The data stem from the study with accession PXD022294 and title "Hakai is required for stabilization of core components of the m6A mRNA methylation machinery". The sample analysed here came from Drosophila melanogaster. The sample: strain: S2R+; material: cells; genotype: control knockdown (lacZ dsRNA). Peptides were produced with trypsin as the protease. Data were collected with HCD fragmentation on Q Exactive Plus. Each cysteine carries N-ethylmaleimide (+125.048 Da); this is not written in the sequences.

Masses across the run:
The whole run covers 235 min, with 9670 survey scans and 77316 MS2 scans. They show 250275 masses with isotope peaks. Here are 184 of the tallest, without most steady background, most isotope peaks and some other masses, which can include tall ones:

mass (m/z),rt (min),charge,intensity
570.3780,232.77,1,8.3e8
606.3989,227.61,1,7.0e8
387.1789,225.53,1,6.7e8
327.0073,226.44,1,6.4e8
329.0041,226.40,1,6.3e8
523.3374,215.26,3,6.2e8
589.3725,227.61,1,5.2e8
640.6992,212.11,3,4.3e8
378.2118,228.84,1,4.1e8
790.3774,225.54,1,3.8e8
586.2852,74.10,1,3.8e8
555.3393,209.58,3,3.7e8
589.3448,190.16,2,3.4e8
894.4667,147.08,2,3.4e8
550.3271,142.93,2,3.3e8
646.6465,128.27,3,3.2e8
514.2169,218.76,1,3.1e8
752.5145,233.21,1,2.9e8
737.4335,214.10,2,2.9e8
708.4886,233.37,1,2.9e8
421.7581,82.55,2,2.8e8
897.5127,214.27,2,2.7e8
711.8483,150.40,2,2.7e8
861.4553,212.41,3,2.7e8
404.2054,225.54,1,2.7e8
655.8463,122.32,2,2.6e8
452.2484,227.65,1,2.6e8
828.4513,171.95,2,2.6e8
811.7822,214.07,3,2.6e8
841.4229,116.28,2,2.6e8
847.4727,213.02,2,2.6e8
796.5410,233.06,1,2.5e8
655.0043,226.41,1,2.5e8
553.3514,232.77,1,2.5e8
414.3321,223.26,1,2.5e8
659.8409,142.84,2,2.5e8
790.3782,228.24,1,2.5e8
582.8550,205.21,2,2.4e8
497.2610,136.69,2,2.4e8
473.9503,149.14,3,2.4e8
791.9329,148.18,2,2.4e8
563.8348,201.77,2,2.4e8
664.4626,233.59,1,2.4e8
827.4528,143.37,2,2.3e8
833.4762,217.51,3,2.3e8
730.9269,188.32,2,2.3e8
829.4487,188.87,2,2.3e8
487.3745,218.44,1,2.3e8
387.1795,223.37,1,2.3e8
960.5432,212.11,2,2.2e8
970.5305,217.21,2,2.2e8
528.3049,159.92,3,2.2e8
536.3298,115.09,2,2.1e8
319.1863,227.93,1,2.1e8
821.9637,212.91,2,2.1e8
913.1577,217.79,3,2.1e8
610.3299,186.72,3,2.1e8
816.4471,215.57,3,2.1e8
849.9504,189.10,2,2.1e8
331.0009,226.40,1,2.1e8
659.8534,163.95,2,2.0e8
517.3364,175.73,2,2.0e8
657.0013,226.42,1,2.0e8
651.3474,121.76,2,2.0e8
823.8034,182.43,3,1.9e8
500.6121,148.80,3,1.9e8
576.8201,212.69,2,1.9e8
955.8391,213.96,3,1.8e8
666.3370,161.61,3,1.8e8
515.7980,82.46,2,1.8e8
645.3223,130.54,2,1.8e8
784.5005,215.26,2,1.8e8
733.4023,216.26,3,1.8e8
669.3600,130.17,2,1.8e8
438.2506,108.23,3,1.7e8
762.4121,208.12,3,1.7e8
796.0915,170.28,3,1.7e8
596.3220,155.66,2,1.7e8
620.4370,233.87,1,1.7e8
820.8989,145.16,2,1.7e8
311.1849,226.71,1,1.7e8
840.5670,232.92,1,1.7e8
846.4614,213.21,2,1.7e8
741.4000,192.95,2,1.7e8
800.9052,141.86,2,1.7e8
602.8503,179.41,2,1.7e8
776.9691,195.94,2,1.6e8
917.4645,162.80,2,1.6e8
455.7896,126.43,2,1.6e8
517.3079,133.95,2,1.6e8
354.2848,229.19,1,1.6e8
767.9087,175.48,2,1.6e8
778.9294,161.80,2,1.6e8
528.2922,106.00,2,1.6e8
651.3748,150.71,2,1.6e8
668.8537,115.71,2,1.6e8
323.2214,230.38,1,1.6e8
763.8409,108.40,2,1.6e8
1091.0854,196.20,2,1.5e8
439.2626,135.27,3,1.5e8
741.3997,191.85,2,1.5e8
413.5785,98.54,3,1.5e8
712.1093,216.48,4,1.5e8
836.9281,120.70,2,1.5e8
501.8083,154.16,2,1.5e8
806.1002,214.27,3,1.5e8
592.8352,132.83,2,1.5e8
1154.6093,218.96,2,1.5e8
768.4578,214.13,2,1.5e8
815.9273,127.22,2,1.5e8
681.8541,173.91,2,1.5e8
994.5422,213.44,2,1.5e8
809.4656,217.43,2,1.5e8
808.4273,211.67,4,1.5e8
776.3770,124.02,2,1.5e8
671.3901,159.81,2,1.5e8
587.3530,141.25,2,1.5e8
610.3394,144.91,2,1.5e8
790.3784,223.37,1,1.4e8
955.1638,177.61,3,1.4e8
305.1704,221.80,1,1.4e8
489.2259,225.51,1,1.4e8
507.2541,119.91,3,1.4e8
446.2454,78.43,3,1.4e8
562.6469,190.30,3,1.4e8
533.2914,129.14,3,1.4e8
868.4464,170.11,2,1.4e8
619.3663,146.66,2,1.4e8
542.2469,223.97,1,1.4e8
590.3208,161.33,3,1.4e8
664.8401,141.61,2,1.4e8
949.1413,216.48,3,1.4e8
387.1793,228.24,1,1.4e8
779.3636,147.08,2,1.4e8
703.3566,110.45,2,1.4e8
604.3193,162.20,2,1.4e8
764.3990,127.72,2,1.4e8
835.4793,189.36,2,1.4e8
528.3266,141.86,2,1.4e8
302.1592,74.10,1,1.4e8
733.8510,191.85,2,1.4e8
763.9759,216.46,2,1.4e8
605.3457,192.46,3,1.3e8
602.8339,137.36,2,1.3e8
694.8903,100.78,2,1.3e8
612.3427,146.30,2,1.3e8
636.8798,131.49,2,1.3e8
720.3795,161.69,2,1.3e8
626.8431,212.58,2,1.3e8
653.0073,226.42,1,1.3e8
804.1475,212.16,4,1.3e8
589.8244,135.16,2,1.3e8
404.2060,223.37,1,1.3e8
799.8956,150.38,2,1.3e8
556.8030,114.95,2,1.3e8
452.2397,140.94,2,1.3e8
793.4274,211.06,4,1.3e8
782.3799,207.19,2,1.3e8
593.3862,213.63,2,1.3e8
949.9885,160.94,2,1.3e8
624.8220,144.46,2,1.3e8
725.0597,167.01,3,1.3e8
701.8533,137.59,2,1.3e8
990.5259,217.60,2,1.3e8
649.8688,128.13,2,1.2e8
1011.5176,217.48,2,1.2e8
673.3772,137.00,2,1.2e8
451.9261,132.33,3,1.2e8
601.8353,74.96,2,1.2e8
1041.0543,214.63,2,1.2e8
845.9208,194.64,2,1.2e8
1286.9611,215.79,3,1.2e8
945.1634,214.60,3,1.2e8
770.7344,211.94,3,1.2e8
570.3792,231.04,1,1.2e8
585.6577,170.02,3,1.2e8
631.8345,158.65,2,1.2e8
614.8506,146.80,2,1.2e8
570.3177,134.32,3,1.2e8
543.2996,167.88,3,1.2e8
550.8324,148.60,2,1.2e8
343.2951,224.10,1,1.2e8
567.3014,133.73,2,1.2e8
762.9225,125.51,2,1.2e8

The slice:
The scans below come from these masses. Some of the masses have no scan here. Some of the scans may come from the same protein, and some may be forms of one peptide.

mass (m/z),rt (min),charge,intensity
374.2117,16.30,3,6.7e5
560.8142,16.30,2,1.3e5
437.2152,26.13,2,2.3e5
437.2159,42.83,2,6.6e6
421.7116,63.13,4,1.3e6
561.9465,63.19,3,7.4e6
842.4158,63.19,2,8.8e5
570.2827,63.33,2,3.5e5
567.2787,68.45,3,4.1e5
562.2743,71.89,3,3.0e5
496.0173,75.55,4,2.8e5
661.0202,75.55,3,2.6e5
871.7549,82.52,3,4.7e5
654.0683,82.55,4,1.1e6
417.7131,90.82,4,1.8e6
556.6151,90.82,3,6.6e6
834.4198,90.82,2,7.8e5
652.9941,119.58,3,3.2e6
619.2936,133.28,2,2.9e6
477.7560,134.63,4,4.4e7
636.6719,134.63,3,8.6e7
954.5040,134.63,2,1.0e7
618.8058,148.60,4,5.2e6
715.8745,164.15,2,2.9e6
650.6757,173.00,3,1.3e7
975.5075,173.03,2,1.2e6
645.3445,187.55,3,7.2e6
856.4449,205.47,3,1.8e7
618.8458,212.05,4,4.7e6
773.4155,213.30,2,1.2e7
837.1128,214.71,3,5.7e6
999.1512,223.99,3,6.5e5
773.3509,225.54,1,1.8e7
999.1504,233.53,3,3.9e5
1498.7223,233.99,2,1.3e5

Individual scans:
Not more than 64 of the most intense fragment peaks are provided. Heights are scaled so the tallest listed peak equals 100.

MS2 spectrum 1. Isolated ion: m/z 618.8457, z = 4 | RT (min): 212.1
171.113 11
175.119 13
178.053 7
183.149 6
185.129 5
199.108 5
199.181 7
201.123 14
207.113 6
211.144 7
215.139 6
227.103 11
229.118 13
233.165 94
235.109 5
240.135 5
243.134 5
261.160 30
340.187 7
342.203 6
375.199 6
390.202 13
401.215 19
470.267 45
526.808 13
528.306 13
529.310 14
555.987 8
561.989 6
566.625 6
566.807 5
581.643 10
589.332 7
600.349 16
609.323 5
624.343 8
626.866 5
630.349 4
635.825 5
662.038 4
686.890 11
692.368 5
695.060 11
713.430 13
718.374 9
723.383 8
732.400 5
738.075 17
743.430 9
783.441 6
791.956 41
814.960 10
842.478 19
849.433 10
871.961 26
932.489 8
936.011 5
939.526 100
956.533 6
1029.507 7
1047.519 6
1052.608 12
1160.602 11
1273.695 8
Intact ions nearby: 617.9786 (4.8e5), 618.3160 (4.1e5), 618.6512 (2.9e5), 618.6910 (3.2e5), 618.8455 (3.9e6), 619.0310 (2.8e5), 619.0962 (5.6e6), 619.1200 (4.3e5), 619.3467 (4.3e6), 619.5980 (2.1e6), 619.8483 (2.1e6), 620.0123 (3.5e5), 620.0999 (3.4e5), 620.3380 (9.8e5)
Potential peptides: unassigned

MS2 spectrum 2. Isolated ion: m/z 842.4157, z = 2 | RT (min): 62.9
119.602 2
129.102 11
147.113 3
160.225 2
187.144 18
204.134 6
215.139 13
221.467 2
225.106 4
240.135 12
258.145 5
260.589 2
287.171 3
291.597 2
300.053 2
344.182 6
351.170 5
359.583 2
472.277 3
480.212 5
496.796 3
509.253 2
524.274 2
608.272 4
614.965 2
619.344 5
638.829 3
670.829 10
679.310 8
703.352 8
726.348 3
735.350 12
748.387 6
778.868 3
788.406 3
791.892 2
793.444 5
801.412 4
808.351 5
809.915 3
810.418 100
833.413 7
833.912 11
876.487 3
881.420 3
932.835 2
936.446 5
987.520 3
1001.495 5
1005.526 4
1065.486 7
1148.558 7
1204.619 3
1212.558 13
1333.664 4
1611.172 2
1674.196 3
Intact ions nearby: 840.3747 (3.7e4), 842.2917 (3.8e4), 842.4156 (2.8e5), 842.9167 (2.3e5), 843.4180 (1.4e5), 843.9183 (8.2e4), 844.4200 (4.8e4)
Potential peptides: {"TIEKFEKEAQEM[+15.9949]GK": 0.99}
Source protein: Elongation factor 1-alpha 1 (eEF1alpha1, P08736) (or a close relative)
Assigned peaks:
y1-H2O	129.102
y1	147.113
a2	187.144
y2	204.134
b2	215.139
internal EK-H2O	240.135
internal EK	258.145
y3-CH4SO	287.171
b3	344.182
y3	351.170
b4	472.277
y4	480.212
y5	608.272
b5	619.344
y11-CH4SO 2+	638.829
y11 2+	670.829
y6	679.310
y12-CH4SO 2+	703.352
y12-H2O 2+	726.348
y12 2+	735.350
b6	748.387
y13 2+	791.892
y7	808.351
p-CH4SO 2+	810.418
p-H2O 2+	833.413
p-H2O 2+ iso1	833.912
b7	876.487
y8	936.446
b8-H2O	987.520
y9-CH4SO	1001.495
b8	1005.526
y9	1065.486
y10-CH4SO	1148.558
b10	1204.619
y10	1212.558
b11	1333.664

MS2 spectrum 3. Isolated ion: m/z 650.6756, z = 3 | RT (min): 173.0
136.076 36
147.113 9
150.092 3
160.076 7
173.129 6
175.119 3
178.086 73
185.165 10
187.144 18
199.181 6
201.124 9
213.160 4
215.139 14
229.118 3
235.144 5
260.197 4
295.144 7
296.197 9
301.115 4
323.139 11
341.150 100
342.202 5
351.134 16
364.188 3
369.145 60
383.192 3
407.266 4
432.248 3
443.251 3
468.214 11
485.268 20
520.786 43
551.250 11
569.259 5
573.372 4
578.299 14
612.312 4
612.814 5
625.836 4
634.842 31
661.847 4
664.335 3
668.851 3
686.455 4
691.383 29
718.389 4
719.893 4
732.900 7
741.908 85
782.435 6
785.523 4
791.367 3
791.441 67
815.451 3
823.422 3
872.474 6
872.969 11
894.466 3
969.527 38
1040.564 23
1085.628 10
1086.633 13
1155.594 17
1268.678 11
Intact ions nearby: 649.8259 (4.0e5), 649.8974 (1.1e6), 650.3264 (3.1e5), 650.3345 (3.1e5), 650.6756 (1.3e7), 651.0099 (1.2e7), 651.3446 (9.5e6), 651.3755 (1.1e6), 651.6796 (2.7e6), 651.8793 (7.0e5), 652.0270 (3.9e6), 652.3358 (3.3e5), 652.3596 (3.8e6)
Potential peptides: {"[+42.0106]-YYVTIIDAPGHRDFIK": 0.85, "something unlisted": 0.15}
Source protein: Elongation factor 1-alpha 1 (eEF1alpha1, P08736) (or a close relative)
Assigned peaks:
immonium Y	136.076
y1	147.113
internal VT-CO	173.129
a1	178.086
internal TI-CO	187.144
internal VT	201.124
internal TI	215.139
internal ID	229.118
y2	260.197
a2	341.150
internal IID	342.202
b2-H2O	351.134
internal YVT	364.188
b2	369.145
y3	407.266
internal TIID	443.251
b3	468.214
y8 2+	485.268
y9 2+	520.786
b4-H2O	551.250
b4	569.259
y10 2+	578.299
y11-H2O 2+	625.836
y11 2+	634.842
b5-H2O	664.335
y12 2+	691.383
y13-H2O 2+	732.900
y13 2+	741.908
y14-H2O 2+	782.435
y14 2+	791.441
y6	815.451
y7	872.474
y15 2+	872.969
y8	969.527
y9	1040.564
y10	1155.594
y11	1268.678

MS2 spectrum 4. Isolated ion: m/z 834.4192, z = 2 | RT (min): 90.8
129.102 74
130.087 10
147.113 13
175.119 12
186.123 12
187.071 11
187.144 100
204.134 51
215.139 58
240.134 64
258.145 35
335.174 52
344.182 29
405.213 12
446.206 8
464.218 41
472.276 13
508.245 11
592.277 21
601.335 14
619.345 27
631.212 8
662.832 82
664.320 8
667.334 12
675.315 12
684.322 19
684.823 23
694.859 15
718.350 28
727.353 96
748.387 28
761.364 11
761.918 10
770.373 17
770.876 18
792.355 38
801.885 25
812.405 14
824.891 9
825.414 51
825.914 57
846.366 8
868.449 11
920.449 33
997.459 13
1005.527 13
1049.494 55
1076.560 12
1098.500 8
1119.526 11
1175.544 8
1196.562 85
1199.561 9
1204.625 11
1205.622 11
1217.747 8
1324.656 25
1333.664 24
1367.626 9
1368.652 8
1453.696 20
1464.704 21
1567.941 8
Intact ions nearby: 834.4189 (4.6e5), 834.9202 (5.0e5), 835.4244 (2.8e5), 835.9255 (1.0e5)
Compared with scan 2, this peptide measures about 15.99 Da lighter. The peaks in common include that scan's b4, b5, b6, b8, b10, b11, y1 and y2. Moved by the same mass: scan 2's y3 to 335.174, y4 to 464.218, y5 to 592.277, y7 to 792.355, y8 to 920.449.
Potential peptides: {"TIEKFEKEAQEMGK": 0.99}
Source protein: Elongation factor 1-alpha 1 (eEF1alpha1, P08736) (or a close relative)
Assigned peaks:
y1-H2O	129.102
y1-NH3	130.087
y1	147.113
y2-H2O	186.123
a2	187.144
y2	204.134
b2	215.139
internal EK-H2O	240.134
internal EK	258.145
y3	335.174
b3	344.182
internal EKF	405.213
y4-H2O	446.206
y4	464.218
b4	472.276
y5	592.277
b5-H2O	601.335
b5	619.345
y11 2+	662.832
b11 2+	667.334
y12-H2O 2+	718.350
y12 2+	727.353
b6	748.387
b13 2+	761.364
y7	792.355
p-H2O 2+	825.414
p-H2O 2+ iso1	825.914
y8	920.449
b8	1005.527
y9	1049.494
b9	1076.560
y10	1196.562
b10	1204.625
b10 iso1	1205.622
y11	1324.656
b11	1333.664
y12	1453.696
b12	1464.704

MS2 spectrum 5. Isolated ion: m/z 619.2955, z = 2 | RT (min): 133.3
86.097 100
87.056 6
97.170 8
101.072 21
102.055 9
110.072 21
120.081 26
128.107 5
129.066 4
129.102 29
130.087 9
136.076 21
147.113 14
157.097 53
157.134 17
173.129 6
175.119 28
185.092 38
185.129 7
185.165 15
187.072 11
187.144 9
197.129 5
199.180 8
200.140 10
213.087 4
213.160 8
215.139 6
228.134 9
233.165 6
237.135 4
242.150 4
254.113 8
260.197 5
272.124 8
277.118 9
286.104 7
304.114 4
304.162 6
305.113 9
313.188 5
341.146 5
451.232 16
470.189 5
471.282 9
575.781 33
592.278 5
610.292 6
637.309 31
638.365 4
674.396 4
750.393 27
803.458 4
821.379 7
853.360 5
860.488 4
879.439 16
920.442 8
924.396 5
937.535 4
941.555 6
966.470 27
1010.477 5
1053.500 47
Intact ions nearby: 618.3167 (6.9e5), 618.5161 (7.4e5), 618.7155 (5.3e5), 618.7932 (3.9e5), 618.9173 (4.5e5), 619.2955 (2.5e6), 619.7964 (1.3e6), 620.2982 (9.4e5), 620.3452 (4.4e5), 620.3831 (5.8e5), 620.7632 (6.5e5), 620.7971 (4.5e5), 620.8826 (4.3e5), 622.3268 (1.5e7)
Potential peptides: {"SPSSELWFER": 0.99}
Source protein: Serine/threonine-protein kinase mTor (mTor, Q9VK45)
Assigned peaks:
immonium L/I	86.097
immonium E	102.055
immonium F	120.081
a2	157.097
y1	175.119
b2	185.092
b3-H2O	254.113
b3	272.124
internal FE	277.118
internal SSE-H2O	286.104
internal SSE	304.114
y2	304.162
b4-H2O	341.146
y3	451.232
b5-H2O	470.189
y9 2+	575.781
p-H2O 2+	610.292
y4	637.309
y5	750.393
y6	879.439
y7	966.470
y8	1053.500

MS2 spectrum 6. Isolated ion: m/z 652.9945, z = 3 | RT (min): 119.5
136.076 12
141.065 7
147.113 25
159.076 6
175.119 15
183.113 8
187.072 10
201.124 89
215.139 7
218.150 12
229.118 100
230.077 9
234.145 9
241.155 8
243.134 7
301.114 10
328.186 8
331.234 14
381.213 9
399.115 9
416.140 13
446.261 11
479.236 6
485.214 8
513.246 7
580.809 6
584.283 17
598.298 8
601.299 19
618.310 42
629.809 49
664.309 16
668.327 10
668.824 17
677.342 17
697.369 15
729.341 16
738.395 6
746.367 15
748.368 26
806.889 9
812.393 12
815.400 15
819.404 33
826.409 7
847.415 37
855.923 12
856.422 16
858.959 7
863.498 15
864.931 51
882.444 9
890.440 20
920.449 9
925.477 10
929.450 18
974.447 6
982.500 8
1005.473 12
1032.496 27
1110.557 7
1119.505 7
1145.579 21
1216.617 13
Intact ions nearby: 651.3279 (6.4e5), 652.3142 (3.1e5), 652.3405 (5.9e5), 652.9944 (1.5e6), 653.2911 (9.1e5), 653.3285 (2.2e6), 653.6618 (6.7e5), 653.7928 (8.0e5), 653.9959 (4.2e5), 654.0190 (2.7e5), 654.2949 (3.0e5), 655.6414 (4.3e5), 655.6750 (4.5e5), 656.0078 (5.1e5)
Potential peptides: {"VEVFEHALGQTQGDDLAK": 0.99}
Source protein: Serine/threonine-protein kinase mTor (mTor, Q9VK45)
Assigned peaks:
y1	147.113
a2	201.124
y2	218.150
b2	229.118
internal QGD	301.114
b3	328.186
y3	331.234
internal QGDD	416.140
y4	446.261
y9-H2O 2+	479.236
internal FEHA	485.214
internal VFEH	513.246
y6	618.310
y13-NH3 2+	668.824
y13 2+	677.342
y7-NH3	729.341
y7	746.367
y15-NH3 2+	806.889
b7	812.393
y15 2+	815.400
y8	847.415
y16-H2O 2+	855.923
y16-NH3 2+	856.422
y16 2+	864.931
y17-H2O 2+	920.449
b8	925.477
y17 2+	929.450
b9	982.500
y10	1032.496
b10	1110.557
y11	1145.579
y12	1216.617

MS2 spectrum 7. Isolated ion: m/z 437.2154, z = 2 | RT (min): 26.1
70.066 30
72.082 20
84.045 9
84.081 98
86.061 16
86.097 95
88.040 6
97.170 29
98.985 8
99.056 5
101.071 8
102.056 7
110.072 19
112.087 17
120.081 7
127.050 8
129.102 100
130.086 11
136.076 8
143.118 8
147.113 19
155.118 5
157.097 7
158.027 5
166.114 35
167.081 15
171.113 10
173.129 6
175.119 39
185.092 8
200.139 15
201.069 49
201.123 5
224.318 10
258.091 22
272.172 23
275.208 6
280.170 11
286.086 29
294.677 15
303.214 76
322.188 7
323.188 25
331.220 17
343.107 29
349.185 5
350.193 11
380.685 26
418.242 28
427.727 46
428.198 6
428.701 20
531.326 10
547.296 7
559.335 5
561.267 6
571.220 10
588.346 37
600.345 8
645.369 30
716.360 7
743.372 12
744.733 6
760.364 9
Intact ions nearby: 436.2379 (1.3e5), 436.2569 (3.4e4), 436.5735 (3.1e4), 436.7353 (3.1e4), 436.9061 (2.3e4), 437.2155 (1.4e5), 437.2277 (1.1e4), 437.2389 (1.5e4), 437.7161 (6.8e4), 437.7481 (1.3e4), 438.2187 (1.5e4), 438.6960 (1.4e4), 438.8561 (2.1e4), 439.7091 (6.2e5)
Potential peptides: {"CGGIDKR": 0.99}
Source protein: Elongation factor 1-alpha 1 (eEF1alpha1, P08736) (or a close relative)
Assigned peaks:
immonium K-NH3	84.081
immonium L/I	86.097
immonium D	88.040
immonium R-NH3	112.087
y1	175.119
a1	201.069
a2	258.091
b2	286.086
y5 2+	294.677
y2	303.214
y6 2+	323.188
b3	343.107
y3	418.242
p-NH3 2+	428.701
y4	531.326
b5	571.220
y5	588.346
y6	645.369

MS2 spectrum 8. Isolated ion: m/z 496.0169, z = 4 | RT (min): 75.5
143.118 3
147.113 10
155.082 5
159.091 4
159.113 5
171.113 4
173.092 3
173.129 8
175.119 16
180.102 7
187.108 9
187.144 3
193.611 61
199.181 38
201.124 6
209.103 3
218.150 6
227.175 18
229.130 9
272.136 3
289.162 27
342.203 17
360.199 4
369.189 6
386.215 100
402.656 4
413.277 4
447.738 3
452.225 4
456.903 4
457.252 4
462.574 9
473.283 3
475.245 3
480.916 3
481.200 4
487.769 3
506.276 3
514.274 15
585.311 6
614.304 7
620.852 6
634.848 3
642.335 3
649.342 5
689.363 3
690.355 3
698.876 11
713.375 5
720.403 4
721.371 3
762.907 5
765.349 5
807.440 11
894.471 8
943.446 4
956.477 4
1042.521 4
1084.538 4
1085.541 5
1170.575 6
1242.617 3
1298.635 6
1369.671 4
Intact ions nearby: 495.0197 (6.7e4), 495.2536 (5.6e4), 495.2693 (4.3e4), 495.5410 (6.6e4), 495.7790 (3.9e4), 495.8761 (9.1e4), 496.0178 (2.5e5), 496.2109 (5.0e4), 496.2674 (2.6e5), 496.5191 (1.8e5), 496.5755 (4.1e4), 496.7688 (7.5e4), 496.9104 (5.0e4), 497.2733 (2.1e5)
Potential peptides: {"LLDVDKKGNDAVAGAGAPGGR": 0.99}
Source protein: Serine/threonine-protein kinase mTor (mTor, Q9VK45)
Assigned peaks:
internal AV-CO	143.118
internal PG	155.082
internal AV	171.113
y1	175.119
y4 2+	193.611
a2	199.181
b2	227.175
y5 2+	229.130
y3-NH3	272.136
y3	289.162
b3	342.203
y4-NH3	369.189
y4	386.215
y5	457.252
y6	514.274
y7	585.311
b12 2+	634.848
y8	642.335
b14 2+	698.876
y9	713.375
b16 2+	762.907

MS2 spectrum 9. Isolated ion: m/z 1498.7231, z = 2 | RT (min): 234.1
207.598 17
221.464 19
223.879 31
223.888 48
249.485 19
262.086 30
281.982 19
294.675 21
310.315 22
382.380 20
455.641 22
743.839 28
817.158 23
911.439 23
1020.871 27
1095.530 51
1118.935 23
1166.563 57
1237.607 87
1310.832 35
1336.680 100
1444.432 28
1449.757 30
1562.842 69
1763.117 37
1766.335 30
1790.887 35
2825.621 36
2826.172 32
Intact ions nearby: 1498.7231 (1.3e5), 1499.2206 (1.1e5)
Potential peptides: {"NM[+15.9949]ITGTSQADCAVLIVAAGTGEFEAGISK via the M+1 peak": 0.90}
Source protein: Elongation factor 1-alpha 1 (eEF1alpha1, P08736) (or a close relative)
Assigned peaks:
b2	262.086
y11	1095.530
y12	1166.563
y13	1237.607
y14	1336.680
y15	1449.757
y16	1562.842

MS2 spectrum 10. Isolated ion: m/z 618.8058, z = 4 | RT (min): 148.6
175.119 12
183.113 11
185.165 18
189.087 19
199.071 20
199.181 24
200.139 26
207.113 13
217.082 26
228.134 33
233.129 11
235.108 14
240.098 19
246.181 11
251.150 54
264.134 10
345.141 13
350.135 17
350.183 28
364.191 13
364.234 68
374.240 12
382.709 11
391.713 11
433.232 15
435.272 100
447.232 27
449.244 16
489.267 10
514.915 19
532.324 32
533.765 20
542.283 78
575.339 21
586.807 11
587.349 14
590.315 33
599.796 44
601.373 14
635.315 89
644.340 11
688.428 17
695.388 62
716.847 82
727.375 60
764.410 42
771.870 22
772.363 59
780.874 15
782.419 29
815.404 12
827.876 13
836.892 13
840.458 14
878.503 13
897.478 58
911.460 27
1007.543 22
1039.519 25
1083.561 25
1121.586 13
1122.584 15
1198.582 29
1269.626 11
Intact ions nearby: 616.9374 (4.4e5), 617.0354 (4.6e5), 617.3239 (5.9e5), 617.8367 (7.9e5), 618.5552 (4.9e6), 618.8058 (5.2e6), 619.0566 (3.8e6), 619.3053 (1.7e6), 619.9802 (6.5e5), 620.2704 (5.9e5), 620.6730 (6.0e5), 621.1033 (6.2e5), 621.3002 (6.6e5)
Potential peptides: no peptide assigned

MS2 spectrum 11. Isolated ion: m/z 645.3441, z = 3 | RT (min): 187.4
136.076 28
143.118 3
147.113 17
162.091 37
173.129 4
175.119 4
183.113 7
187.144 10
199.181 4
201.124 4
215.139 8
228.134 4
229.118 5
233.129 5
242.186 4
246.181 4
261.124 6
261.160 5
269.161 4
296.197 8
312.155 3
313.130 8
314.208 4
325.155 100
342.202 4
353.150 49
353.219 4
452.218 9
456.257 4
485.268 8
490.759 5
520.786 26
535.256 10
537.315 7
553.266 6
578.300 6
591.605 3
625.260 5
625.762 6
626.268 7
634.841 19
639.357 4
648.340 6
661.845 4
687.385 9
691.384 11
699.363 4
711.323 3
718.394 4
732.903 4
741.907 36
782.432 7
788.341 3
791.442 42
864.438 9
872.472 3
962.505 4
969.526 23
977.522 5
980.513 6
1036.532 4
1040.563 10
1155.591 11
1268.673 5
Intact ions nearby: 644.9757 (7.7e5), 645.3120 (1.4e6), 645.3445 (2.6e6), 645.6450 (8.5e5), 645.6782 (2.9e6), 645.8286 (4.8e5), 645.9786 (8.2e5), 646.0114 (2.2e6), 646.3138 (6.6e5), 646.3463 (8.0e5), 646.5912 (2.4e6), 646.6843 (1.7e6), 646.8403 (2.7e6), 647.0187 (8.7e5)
Against scan 3, the neutral mass is about 15.99 Da lighter. Recurring here: scan 3's y9 2+, y10, y10 2+, y11, y11 2+, y12 2+, y13 2+ and y14 2+. Moved by the same mass: that scan's b2 to 353.150, b3 to 452.218, b4 to 553.266.
Potential peptides: {"[+26.0157]-YYVTIIDAPGHRDFIK": 0.80, "something unlisted": 0.20}
Source protein: Elongation factor 1-alpha 1 (eEF1alpha1, P08736) (or a close relative), if the peptide is right
Assigned peaks:
immonium Y	136.076
y1	147.113
a1	162.091
internal VT-CO	173.129
internal VT-H2O	183.113
internal TI-CO	187.144
internal VT	201.124
internal TI	215.139
internal ID	229.118
y2-H2O	242.186
internal FI	261.160
internal VTI-H2O	296.197
internal VTI	314.208
a2	325.155
internal IID	342.202
b2	353.150
b3	452.218
y8 2+	485.268
y9 2+	520.786
b4-H2O	535.256
b4	553.266
y10 2+	578.300
y11 2+	634.841
b5-H2O	648.340
y12 2+	691.384
y13-H2O 2+	732.903
y13 2+	741.907
y14-H2O 2+	782.432
y14 2+	791.442
y7	872.472
y8	969.526
y9	1040.563
y10	1155.591
y11	1268.673

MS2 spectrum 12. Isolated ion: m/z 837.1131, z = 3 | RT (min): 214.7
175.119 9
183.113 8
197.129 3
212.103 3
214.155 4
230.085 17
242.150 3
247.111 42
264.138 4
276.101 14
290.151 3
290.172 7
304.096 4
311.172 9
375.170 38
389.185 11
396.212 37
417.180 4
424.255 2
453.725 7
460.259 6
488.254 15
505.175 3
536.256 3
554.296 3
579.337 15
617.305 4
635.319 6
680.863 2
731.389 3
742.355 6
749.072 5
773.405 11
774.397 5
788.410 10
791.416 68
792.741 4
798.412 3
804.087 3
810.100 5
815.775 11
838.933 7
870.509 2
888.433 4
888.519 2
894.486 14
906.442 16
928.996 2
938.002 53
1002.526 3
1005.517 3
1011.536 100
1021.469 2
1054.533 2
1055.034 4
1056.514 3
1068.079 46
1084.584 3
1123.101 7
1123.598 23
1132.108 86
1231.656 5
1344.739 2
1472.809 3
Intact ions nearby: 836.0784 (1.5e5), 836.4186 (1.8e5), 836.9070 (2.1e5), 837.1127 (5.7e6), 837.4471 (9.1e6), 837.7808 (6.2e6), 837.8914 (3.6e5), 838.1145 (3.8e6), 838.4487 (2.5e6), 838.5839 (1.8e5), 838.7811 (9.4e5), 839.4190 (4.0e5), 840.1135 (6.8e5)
Potential peptides: {"VM[+15.9949]QLFSLVNTLLLDDPDTFRR": 0.90}
Source protein: Serine/threonine-protein kinase mTor (mTor, Q9VK45)
Assigned peaks:
y1	175.119
b2-CH4SO	183.113
internal QL-CO	214.155
internal QL	242.150
b2	247.111
internal M[+15.9949]Q	276.101
y4 2+	290.172
b3-CH4SO	311.172
b3	375.170
internal M[+15.9949]QL	389.185
y6 2+	396.212
b4-CH4SO	424.255
y7 2+	453.725
a4	460.259
b4	488.254
internal M[+15.9949]QLF	536.256
y4	579.337
internal PDTFR	617.305
b5	635.319
y11 2+	680.863
y12 2+	731.389
y6-H2O	773.405
y13 2+	788.410
y6	791.416
y20 3+	804.087
p-CH4SO 3+	815.775
b8-CH4SO	870.509
y7-H2O	888.433
y15 2+	894.486
y7	906.442
y16-H2O 2+	928.996
y16 2+	938.002
y17-H2O 2+	1002.526
y17 2+	1011.536
y8	1021.469
y18 2+	1068.079
y19-H2O 2+	1123.101
y19-NH3 2+	1123.598
y19 2+	1132.108

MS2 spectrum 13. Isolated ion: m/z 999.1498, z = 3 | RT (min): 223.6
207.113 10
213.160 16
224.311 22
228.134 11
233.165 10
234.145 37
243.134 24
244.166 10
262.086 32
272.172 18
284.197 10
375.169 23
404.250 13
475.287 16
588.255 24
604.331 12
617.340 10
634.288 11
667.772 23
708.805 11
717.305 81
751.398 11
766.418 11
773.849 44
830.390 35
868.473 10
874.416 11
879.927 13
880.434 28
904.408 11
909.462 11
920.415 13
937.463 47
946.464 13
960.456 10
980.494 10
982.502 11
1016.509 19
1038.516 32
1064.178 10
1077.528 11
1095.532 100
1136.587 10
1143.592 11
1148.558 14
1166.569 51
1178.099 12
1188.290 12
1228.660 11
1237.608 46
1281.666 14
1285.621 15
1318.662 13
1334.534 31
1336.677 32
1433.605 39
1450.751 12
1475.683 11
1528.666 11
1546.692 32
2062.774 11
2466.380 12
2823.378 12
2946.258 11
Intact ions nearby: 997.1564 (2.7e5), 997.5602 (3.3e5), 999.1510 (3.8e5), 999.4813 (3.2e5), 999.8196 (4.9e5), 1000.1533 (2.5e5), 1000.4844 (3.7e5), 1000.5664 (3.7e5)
Potential peptides: {"NM[+15.9949]ITGTSQADCAVLIVAAGTGEFEAGISK": 0.99}
Source protein: Elongation factor 1-alpha 1 (eEF1alpha1, P08736) (or a close relative)
Assigned peaks:
internal VL	213.160
y2	234.145
b2	262.086
internal AVL	284.197
b3	375.169
y4	404.250
y5	475.287
y6	604.331
b6	634.288
y7	751.398
y8	880.434
b9	920.415
y9	937.463
y10	1038.516
y11-H2O	1077.528
y11	1095.532
y12-H2O	1148.558
y12	1166.569
y13	1237.608
y14-H2O	1318.662
b12	1334.534
y14	1336.677
b13	1433.605
b14-H2O	1528.666
b14	1546.692

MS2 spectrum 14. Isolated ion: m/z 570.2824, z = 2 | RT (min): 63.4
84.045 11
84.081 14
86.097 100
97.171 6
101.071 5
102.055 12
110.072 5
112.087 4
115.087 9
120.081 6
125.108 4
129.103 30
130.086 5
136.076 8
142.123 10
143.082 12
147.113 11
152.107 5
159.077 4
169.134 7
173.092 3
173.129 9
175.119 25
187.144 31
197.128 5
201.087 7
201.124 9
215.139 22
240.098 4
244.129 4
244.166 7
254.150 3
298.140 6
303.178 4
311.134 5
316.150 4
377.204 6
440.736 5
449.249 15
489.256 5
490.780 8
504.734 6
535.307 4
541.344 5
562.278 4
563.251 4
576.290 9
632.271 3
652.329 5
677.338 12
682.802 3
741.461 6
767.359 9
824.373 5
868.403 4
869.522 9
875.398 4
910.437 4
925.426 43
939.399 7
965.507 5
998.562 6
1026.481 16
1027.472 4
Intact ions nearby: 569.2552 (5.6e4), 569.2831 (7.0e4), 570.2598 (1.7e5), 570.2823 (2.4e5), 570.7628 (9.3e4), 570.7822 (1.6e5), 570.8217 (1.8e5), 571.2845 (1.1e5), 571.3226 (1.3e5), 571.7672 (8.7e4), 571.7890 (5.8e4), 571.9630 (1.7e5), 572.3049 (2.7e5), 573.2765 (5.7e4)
Potential peptides: {"LTGTDFQTEK": 0.99}
Source protein: Serine/threonine-protein kinase mTor (mTor, Q9VK45)
Assigned peaks:
immonium E-H2O	84.045
immonium K-NH3	84.081
immonium L/I	86.097
immonium Q	101.071
immonium E	102.055
immonium F	120.081
y1-H2O	129.103
y1-NH3	130.086
y1	147.113
internal TG	159.077
a2	187.144
b2-H2O	197.128
b2	215.139
a3	244.166
b3-H2O	254.150
y3	377.204
y9-H2O 2+	504.734
y5	652.329
y6	767.359
y7	868.403
y8	925.426
y9	1026.481
Likely co-fragmented peptide: LSDM[+15.9949]TSWQR, 2+, precursor 570.26. Ions: y1 175.119, b2 201.124, y2 303.178, b3 316.150, y3 489.256, y4 576.290, y5 677.338, y6 824.373, y7 939.399

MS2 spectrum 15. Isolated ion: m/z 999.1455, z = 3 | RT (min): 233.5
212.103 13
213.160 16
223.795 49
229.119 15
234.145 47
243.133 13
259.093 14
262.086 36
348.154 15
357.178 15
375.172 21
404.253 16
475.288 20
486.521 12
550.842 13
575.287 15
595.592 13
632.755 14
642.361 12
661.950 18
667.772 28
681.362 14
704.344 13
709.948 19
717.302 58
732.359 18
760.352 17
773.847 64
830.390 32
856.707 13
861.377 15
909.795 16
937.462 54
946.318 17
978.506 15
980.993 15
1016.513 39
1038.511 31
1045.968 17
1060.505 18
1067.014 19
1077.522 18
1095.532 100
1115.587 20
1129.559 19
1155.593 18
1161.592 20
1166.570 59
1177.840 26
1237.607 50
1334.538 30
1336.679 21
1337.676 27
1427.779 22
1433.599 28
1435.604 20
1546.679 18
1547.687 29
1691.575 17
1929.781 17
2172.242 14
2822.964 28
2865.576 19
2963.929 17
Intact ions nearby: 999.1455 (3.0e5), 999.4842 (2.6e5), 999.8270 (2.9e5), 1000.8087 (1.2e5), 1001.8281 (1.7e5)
Same precursor as scan 13, but 10 min later. The peaks in common include scan 13's y4, y5, y9, y10, y11, y12, y13 and y14.
Potential peptides: {"NM[+15.9949]ITGTSQADCAVLIVAAGTGEFEAGISK": 0.90}
Source protein: Elongation factor 1-alpha 1 (eEF1alpha1, P08736) (or a close relative)
Assigned peaks:
y2	234.145
b2	262.086
internal FEA	348.154
b3	375.172
y4	404.253
y5	475.288
y9	937.462
y10	1038.511
y11-H2O	1077.522
y11	1095.532
y22-NH3 2+	1129.559
y12	1166.570
y13	1237.607
b12	1334.538
y14	1336.679
y14 iso1	1337.676
b13	1433.599
b14	1546.679
b14 iso1	1547.687

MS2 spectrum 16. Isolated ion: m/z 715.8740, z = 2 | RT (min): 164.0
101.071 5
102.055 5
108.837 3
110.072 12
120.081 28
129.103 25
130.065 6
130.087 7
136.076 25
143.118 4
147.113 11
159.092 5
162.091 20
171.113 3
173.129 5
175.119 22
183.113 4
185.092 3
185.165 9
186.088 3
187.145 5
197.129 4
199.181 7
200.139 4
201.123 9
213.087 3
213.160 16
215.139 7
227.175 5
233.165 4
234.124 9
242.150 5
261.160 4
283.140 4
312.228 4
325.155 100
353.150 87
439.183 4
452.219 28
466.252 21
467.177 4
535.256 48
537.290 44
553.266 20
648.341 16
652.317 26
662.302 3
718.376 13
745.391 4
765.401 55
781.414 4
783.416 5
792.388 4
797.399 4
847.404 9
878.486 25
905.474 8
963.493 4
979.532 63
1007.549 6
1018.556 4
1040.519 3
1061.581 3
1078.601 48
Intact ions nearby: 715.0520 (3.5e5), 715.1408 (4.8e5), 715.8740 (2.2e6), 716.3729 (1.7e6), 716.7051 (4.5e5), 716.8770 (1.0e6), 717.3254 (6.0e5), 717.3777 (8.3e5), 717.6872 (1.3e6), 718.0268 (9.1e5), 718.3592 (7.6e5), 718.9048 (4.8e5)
Potential peptides: {"[+26.0157]-YYVTIIDAPGHR": 0.85, "something unlisted": 0.15}
Source protein: Elongation factor 1-alpha 1 (eEF1alpha1, P08736) (or a close relative)
Assigned peaks:
immonium H	110.072
immonium Y	136.076
a1	162.091
internal VT-CO	173.129
y1	175.119
internal VT-H2O	183.113
internal TI-CO	187.145
internal TI-H2O	197.129
internal II-CO	199.181
internal VT	201.123
internal TI	215.139
internal II	227.175
a2	325.155
b2	353.150
b3	452.219
y4	466.252
b4-H2O	535.256
y5	537.290
b4	553.266
b5-H2O	648.341
y6	652.317
y7	765.401
y8	878.486
y9	979.532
y10-NH3	1061.581
y10	1078.601

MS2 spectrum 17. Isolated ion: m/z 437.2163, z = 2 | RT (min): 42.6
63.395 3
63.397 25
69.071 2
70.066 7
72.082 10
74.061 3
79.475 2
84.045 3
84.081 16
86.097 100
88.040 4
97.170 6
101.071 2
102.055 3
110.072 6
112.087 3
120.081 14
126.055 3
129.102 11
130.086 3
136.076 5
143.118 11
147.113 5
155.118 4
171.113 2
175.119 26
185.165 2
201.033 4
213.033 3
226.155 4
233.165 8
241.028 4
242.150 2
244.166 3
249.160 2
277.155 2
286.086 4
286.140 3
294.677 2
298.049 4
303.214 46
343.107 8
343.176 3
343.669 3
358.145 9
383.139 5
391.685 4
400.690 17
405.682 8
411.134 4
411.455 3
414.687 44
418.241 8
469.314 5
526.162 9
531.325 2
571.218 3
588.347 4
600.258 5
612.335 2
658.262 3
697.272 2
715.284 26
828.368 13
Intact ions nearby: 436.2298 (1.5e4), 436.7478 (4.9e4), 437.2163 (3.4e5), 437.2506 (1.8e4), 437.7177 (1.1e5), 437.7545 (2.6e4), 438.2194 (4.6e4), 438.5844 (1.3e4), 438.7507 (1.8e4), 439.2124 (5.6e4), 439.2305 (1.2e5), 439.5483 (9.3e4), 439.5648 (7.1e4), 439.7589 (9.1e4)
Same precursor as scan 7, but 17 min later. Shared peaks include that scan's b3, b5, y1, y2, y3, y4, y5 and y5 2+.
Potential peptides: {"CGGIDKR": 0.99}
Source protein: Elongation factor 1-alpha 1 (eEF1alpha1, P08736) (or a close relative)
Assigned peaks:
immonium K-NH3	84.081
immonium L/I	86.097
immonium D	88.040
immonium R-NH3	112.087
y1	175.119
b2	286.086
internal GID	286.140
y5 2+	294.677
y2	303.214
b3	343.107
y3	418.241
y4	531.325
b5	571.218
y5	588.347

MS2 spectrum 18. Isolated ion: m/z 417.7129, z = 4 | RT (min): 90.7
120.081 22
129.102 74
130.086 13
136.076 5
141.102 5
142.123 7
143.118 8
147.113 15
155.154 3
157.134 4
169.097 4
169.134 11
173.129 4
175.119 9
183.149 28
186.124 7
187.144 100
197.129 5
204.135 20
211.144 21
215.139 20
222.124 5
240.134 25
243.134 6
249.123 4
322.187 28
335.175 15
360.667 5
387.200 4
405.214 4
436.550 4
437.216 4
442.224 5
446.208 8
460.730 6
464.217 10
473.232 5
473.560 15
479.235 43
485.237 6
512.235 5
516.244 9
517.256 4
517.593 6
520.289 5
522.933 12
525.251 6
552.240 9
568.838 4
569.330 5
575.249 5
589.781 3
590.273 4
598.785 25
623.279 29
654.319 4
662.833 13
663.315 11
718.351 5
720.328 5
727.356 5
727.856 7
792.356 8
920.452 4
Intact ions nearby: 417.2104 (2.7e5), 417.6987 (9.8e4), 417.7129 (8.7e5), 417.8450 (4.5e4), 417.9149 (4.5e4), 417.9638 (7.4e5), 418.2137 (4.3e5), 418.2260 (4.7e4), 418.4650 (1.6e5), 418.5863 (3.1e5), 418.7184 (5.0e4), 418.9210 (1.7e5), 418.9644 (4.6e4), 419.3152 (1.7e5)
Same neutral mass as scan 4, at another charge and at about the same time. Recurring here: that scan's y1, y2, y3, y4, y7, y8, y11 2+ and y12 2+.
Potential peptides: {"TIEKFEKEAQEMGK": 0.99}
Source protein: Elongation factor 1-alpha 1 (eEF1alpha1, P08736) (or a close relative)
Assigned peaks:
immonium F	120.081
y1-H2O	129.102
y1-NH3	130.086
y1	147.113
y2-H2O	186.124
a2	187.144
b2-H2O	197.129
y2	204.135
b2	215.139
internal IE	243.134
y3	335.175
internal EKF-H2O	387.200
internal EKF	405.214
y11 3+	442.224
y4-H2O	446.208
y8 2+	460.730
y4	464.217
y12 3+	485.237
y9-H2O 2+	516.244
y13 3+	522.933
y9 2+	525.251
y5-NH3	575.249
y10-H2O 2+	589.781
y10-NH3 2+	590.273
y10 2+	598.785
y11-NH3 2+	654.319
y11 2+	662.833
y6	663.315
y12-H2O 2+	718.351
y12 2+	727.356
y12 2+ iso1	727.856
y7	792.356
y8	920.452

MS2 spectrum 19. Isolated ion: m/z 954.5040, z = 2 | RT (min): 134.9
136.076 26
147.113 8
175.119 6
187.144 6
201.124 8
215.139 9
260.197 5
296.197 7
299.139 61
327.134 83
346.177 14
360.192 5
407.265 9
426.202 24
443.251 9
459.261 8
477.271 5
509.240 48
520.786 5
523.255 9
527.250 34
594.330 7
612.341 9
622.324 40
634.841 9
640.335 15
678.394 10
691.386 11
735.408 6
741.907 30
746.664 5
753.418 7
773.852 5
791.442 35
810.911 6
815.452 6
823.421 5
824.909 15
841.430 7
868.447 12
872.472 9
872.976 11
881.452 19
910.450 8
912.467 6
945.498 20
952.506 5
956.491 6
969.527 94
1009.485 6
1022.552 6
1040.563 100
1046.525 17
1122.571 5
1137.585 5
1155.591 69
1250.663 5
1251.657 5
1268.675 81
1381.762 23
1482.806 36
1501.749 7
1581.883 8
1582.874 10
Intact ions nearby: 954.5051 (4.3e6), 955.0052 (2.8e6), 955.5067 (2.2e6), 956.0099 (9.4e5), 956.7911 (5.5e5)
Relative to scan 3, this peptide measures about 42.01 Da lighter. Shared peaks include that scan's y9 2+, y10, y11, y11 2+, y12 2+, y13 2+, y14 2+ and y15 2+. Moved by the same mass: scan 3's b2 to 327.134, b3 to 426.202, b4 to 527.250.
Potential peptides: {"YYVTIIDAPGHRDFIK": 0.99}
Source protein: Elongation factor 1-alpha 1 (eEF1alpha1, P08736) (or a close relative)
Assigned peaks:
immonium Y	136.076
y1	147.113
internal TI-CO	187.144
internal VT	201.124
internal TI	215.139
y2	260.197
a2	299.139
b2	327.134
y3	407.265
b3	426.202
internal TIID	443.251
internal YVTI	477.271
b4-H2O	509.240
y9 2+	520.786
b4	527.250
a5	612.341
b5-H2O	622.324
y11 2+	634.841
b5	640.335
y5	678.394
y12 2+	691.386
b6-H2O	735.408
y13 2+	741.907
b6	753.418
y14 2+	791.442
y6	815.452
b14 2+	824.909
b7	868.447
y7	872.472
y15 2+	872.976
b15 2+	881.452
p-H2O 2+	945.498
y8-NH3	952.506
y8	969.527
y9-H2O	1022.552
y9	1040.563
y10-H2O	1137.585
y10	1155.591
y11-H2O	1250.663
y11-NH3	1251.657
y11	1268.675
y12	1381.762
y13	1482.806
b13	1501.749
y14	1581.883
y14 iso1	1582.874

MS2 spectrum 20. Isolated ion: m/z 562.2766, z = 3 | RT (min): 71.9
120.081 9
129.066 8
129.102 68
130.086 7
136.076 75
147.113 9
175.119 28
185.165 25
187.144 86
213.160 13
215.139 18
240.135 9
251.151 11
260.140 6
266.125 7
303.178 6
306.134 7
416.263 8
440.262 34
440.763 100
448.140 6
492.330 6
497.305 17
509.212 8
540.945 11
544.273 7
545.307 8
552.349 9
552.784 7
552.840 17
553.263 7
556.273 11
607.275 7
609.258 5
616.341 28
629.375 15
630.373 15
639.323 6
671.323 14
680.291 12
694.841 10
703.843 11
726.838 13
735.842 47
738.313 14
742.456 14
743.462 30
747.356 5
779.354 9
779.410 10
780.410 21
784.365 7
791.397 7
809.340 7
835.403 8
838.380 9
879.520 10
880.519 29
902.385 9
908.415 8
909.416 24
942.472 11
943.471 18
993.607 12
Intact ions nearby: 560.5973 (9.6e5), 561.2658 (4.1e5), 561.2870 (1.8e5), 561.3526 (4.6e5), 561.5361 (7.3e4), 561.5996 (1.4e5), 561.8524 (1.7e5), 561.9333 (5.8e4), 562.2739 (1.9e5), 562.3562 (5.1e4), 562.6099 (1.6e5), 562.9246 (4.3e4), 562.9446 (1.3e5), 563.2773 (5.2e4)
Compared with scan 2, this peptide measures about 0.99 Da heavier. Shared peaks include scan 2's b2 and y1. Moved by the same mass, divided by the ion's charge: scan 2's y5 to 609.258, y6 to 680.291, y7 to 809.340, y11 2+ to 671.323, y12 2+ to 735.842.
Potential peptides: {"TIEKFEKEAQ[+0.9840]EM[+15.9949]GK": 0.95}
Source protein: Elongation factor 1-alpha 1 (eEF1alpha1, P08736) (or a close relative)
Assigned peaks:
immonium F	120.081
y1-H2O	129.102
y1-NH3	130.086
y1	147.113
a2	187.144
b2	215.139
p-CH4SO 3+	540.945
p-H2O 3+	556.273
y10 2+	607.275
y5	609.258
y11-CH4SO 2+	639.323
y11 2+	671.323
y6	680.291
y12-CH4SO 2+	703.843
y12-H2O 2+	726.838
y12 2+	735.842
y7	809.340

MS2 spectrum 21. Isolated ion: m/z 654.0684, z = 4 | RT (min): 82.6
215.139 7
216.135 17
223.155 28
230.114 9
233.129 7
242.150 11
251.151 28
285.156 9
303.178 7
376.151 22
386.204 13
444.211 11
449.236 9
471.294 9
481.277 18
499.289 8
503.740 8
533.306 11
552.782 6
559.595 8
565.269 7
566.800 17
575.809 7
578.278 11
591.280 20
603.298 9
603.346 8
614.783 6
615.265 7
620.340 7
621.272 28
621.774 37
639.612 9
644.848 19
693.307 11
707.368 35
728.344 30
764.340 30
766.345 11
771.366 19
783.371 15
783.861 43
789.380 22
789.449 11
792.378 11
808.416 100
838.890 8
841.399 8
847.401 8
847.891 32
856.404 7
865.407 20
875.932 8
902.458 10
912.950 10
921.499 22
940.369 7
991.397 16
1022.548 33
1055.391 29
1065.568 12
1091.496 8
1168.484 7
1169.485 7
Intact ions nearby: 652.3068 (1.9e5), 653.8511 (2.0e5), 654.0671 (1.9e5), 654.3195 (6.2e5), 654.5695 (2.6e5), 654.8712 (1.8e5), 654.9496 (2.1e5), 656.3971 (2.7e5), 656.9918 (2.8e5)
Potential peptides: {"SKPYDPTLQQGGLHNNVADETNSK": 0.99}
Source protein: Serine/threonine-protein kinase mTor (mTor, Q9VK45)
Assigned peaks:
b2	216.135
b4-NH3 2+	230.114
internal PYD	376.151
y4	449.236
y5	578.278
b5	591.280
y11 2+	614.783
y6	693.307
y14 2+	728.344
y7	764.340
b7-H2O	771.366
y15-H2O 2+	783.371
y15-NH3 2+	783.861
b7	789.380
y15 2+	792.378
y16-H2O 2+	847.401
y16-NH3 2+	847.891
y16 2+	856.404
b16 2+	875.932
b8	902.458
y17 2+	912.950
y10	1091.496
Likely co-fragmented peptide: GVQTLTSSSSLAR, 2+, precursor 653.85. Ions: b3 285.156, b4 386.204, b5 499.289, y5 533.306, y6 620.340, y7 707.368, y8 808.416, y9 921.499, y10 1022.548

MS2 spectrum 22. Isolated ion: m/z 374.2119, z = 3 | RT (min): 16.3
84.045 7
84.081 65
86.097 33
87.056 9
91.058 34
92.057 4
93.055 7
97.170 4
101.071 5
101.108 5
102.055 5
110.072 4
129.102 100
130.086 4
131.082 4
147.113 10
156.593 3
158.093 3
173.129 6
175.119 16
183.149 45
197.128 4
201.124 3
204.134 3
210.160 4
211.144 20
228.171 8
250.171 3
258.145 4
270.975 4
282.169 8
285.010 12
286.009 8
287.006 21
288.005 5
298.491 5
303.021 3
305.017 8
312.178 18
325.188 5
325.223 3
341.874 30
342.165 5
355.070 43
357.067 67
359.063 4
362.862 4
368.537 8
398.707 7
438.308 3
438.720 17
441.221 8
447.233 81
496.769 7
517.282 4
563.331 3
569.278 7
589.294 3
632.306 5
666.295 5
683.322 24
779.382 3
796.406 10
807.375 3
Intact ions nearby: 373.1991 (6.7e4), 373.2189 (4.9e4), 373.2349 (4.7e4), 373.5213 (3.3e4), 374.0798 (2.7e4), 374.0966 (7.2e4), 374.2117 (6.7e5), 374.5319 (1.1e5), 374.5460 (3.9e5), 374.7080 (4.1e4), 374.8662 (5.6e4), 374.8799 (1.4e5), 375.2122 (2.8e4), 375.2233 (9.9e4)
Potential peptides: {"KVPLNQEHR": 0.99}
Source protein: Serine/threonine-protein kinase mTor (mTor, Q9VK45)
Assigned peaks:
immonium E-H2O	84.045
immonium K-NH3	84.081
immonium L/I	86.097
immonium N	87.056
immonium Q	101.071
a1	101.108
immonium E	102.055
immonium H	110.072
y2 2+	156.593
y1-NH3	158.093
y1	175.119
b2-H2O	210.160
b2-NH3	211.144
b2	228.171
y7 3+	298.491
y2	312.178
internal PLN	325.188
b3	325.223
y5 2+	342.165
p-NH3 3+	368.537
y6 2+	398.707
b4	438.308
y7-NH3 2+	438.720
y3	441.221
y7 2+	447.233
y8 2+	496.769
y4	569.278
y5-NH3	666.295
y5	683.322
y6-NH3	779.382
y6	796.406

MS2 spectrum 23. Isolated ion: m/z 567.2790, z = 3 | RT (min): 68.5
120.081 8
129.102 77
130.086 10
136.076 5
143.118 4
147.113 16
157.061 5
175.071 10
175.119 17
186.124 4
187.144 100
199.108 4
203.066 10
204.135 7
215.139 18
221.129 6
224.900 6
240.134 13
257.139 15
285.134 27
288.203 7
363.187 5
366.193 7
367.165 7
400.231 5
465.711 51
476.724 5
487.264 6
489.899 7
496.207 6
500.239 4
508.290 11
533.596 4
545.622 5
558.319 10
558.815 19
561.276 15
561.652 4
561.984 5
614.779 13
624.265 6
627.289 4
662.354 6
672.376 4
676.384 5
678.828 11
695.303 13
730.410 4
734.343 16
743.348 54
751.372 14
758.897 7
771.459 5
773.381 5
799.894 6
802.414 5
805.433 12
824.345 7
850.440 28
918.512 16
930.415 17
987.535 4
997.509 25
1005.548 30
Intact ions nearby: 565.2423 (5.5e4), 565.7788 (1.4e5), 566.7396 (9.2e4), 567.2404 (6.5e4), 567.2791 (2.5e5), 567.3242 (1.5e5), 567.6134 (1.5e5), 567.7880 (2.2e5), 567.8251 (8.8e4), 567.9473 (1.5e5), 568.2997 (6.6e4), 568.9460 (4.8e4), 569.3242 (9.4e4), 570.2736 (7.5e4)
Compared with scan 4, the neutral mass is about 31.99 Da heavier. Shared peaks include scan 4's b2, y1 and y2. Moved by the same mass, divided by the ion's charge: that scan's y3 to 367.165, y4 to 496.207, y5 to 624.265, y7 to 824.345, y11 2+ to 678.828.
Potential peptides: {"TIEKFEKEAQEM[+31.9898]GK": 0.90}
Source protein: Elongation factor 1-alpha 1 (eEF1alpha1, P08736) (or a close relative)
Assigned peaks:
immonium F	120.081
y1-H2O	129.102
y1-NH3	130.086
y1	147.113
y2-H2O	186.124
a2	187.144
y2	204.135
b2	215.139
y3	367.165
y8 2+	476.724
y4	496.207
y13 3+	533.596
p-H2O 3+	561.276
y10 2+	614.779
y5	624.265
y11 2+	678.828
y6	695.303
y12-H2O 2+	734.343
y12 2+	743.348
y13 2+	799.894
y7	824.345

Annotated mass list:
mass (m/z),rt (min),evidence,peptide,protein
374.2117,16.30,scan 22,KVPLNQEHR,mTor
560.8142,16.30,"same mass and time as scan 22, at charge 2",KVPLNQEHR,mTor
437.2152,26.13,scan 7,CGGIDKR,eEF1alpha1 (or a close relative)
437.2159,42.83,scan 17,CGGIDKR,eEF1alpha1 (or a close relative)
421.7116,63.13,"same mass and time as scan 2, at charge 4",TIEKFEKEAQEM[+15.9949]GK,eEF1alpha1 (or a close relative)
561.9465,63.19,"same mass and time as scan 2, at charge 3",TIEKFEKEAQEM[+15.9949]GK,eEF1alpha1 (or a close relative)
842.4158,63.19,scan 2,TIEKFEKEAQEM[+15.9949]GK,eEF1alpha1 (or a close relative)
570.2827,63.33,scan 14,LTGTDFQTEK,mTor
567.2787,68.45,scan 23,TIEKFEKEAQEM[+31.9898]GK,eEF1alpha1 (or a close relative)
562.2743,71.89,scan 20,TIEKFEKEAQ[+0.9840]EM[+15.9949]GK,eEF1alpha1 (or a close relative)
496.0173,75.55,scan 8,LLDVDKKGNDAVAGAGAPGGR,mTor
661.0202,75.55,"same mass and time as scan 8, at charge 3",LLDVDKKGNDAVAGAGAPGGR,mTor
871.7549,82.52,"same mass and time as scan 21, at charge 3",SKPYDPTLQQGGLHNNVADETNSK,mTor
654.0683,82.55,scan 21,SKPYDPTLQQGGLHNNVADETNSK,mTor
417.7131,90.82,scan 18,TIEKFEKEAQEMGK,eEF1alpha1 (or a close relative)
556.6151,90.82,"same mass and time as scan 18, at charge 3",TIEKFEKEAQEMGK,eEF1alpha1 (or a close relative)
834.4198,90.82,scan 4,TIEKFEKEAQEMGK,eEF1alpha1 (or a close relative)
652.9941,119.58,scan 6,VEVFEHALGQTQGDDLAK,mTor
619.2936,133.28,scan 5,SPSSELWFER,mTor
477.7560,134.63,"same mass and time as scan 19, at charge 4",YYVTIIDAPGHRDFIK,eEF1alpha1 (or a close relative)
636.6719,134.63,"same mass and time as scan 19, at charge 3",YYVTIIDAPGHRDFIK,eEF1alpha1 (or a close relative)
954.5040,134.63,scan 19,YYVTIIDAPGHRDFIK,eEF1alpha1 (or a close relative)
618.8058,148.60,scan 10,unknown,-
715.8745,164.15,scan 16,[+26.0157]-YYVTIIDAPGHR,eEF1alpha1 (or a close relative)
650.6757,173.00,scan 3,[+42.0106]-YYVTIIDAPGHRDFIK,eEF1alpha1 (or a close relative)
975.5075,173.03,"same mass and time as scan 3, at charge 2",[+42.0106]-YYVTIIDAPGHRDFIK,eEF1alpha1 (or a close relative)
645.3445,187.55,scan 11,[+26.0157]-YYVTIIDAPGHRDFIK (uncertain),"eEF1alpha1 (or a close relative), if the peptide is right"
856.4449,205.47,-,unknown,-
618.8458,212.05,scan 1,unknown,-
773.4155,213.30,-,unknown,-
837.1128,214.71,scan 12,VM[+15.9949]QLFSLVNTLLLDDPDTFRR,mTor
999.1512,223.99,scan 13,NM[+15.9949]ITGTSQADCAVLIVAAGTGEFEAGISK,eEF1alpha1 (or a close relative)
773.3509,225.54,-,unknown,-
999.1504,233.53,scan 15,NM[+15.9949]ITGTSQADCAVLIVAAGTGEFEAGISK,eEF1alpha1 (or a close relative)
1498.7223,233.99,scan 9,NM[+15.9949]ITGTSQADCAVLIVAAGTGEFEAGISK via the M+1 peak,eEF1alpha1 (or a close relative)

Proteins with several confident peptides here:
- Scans 2, 3, 4, 7, 9, 13, 15, 16, 17, 18, 19, 20 and 23: 5 peptides of Elongation factor 1-alpha 1 (eEF1alpha1, P08736). These scans cover residues 31-51 and 85-129 of its 463 residues. Each could also come from a close relative. Scan 11 may belong here too.
- Scans 5, 6, 8, 12, 14, 21 and 22: 7 peptides of Serine/threonine-protein kinase mTor (mTor, Q9VK45). These scans cover residues 2119-2139, 2179-2187, 2205-2222, 2228-2237, 2352-2372, 2394-2417 and 2429-2438 of its 2470 residues.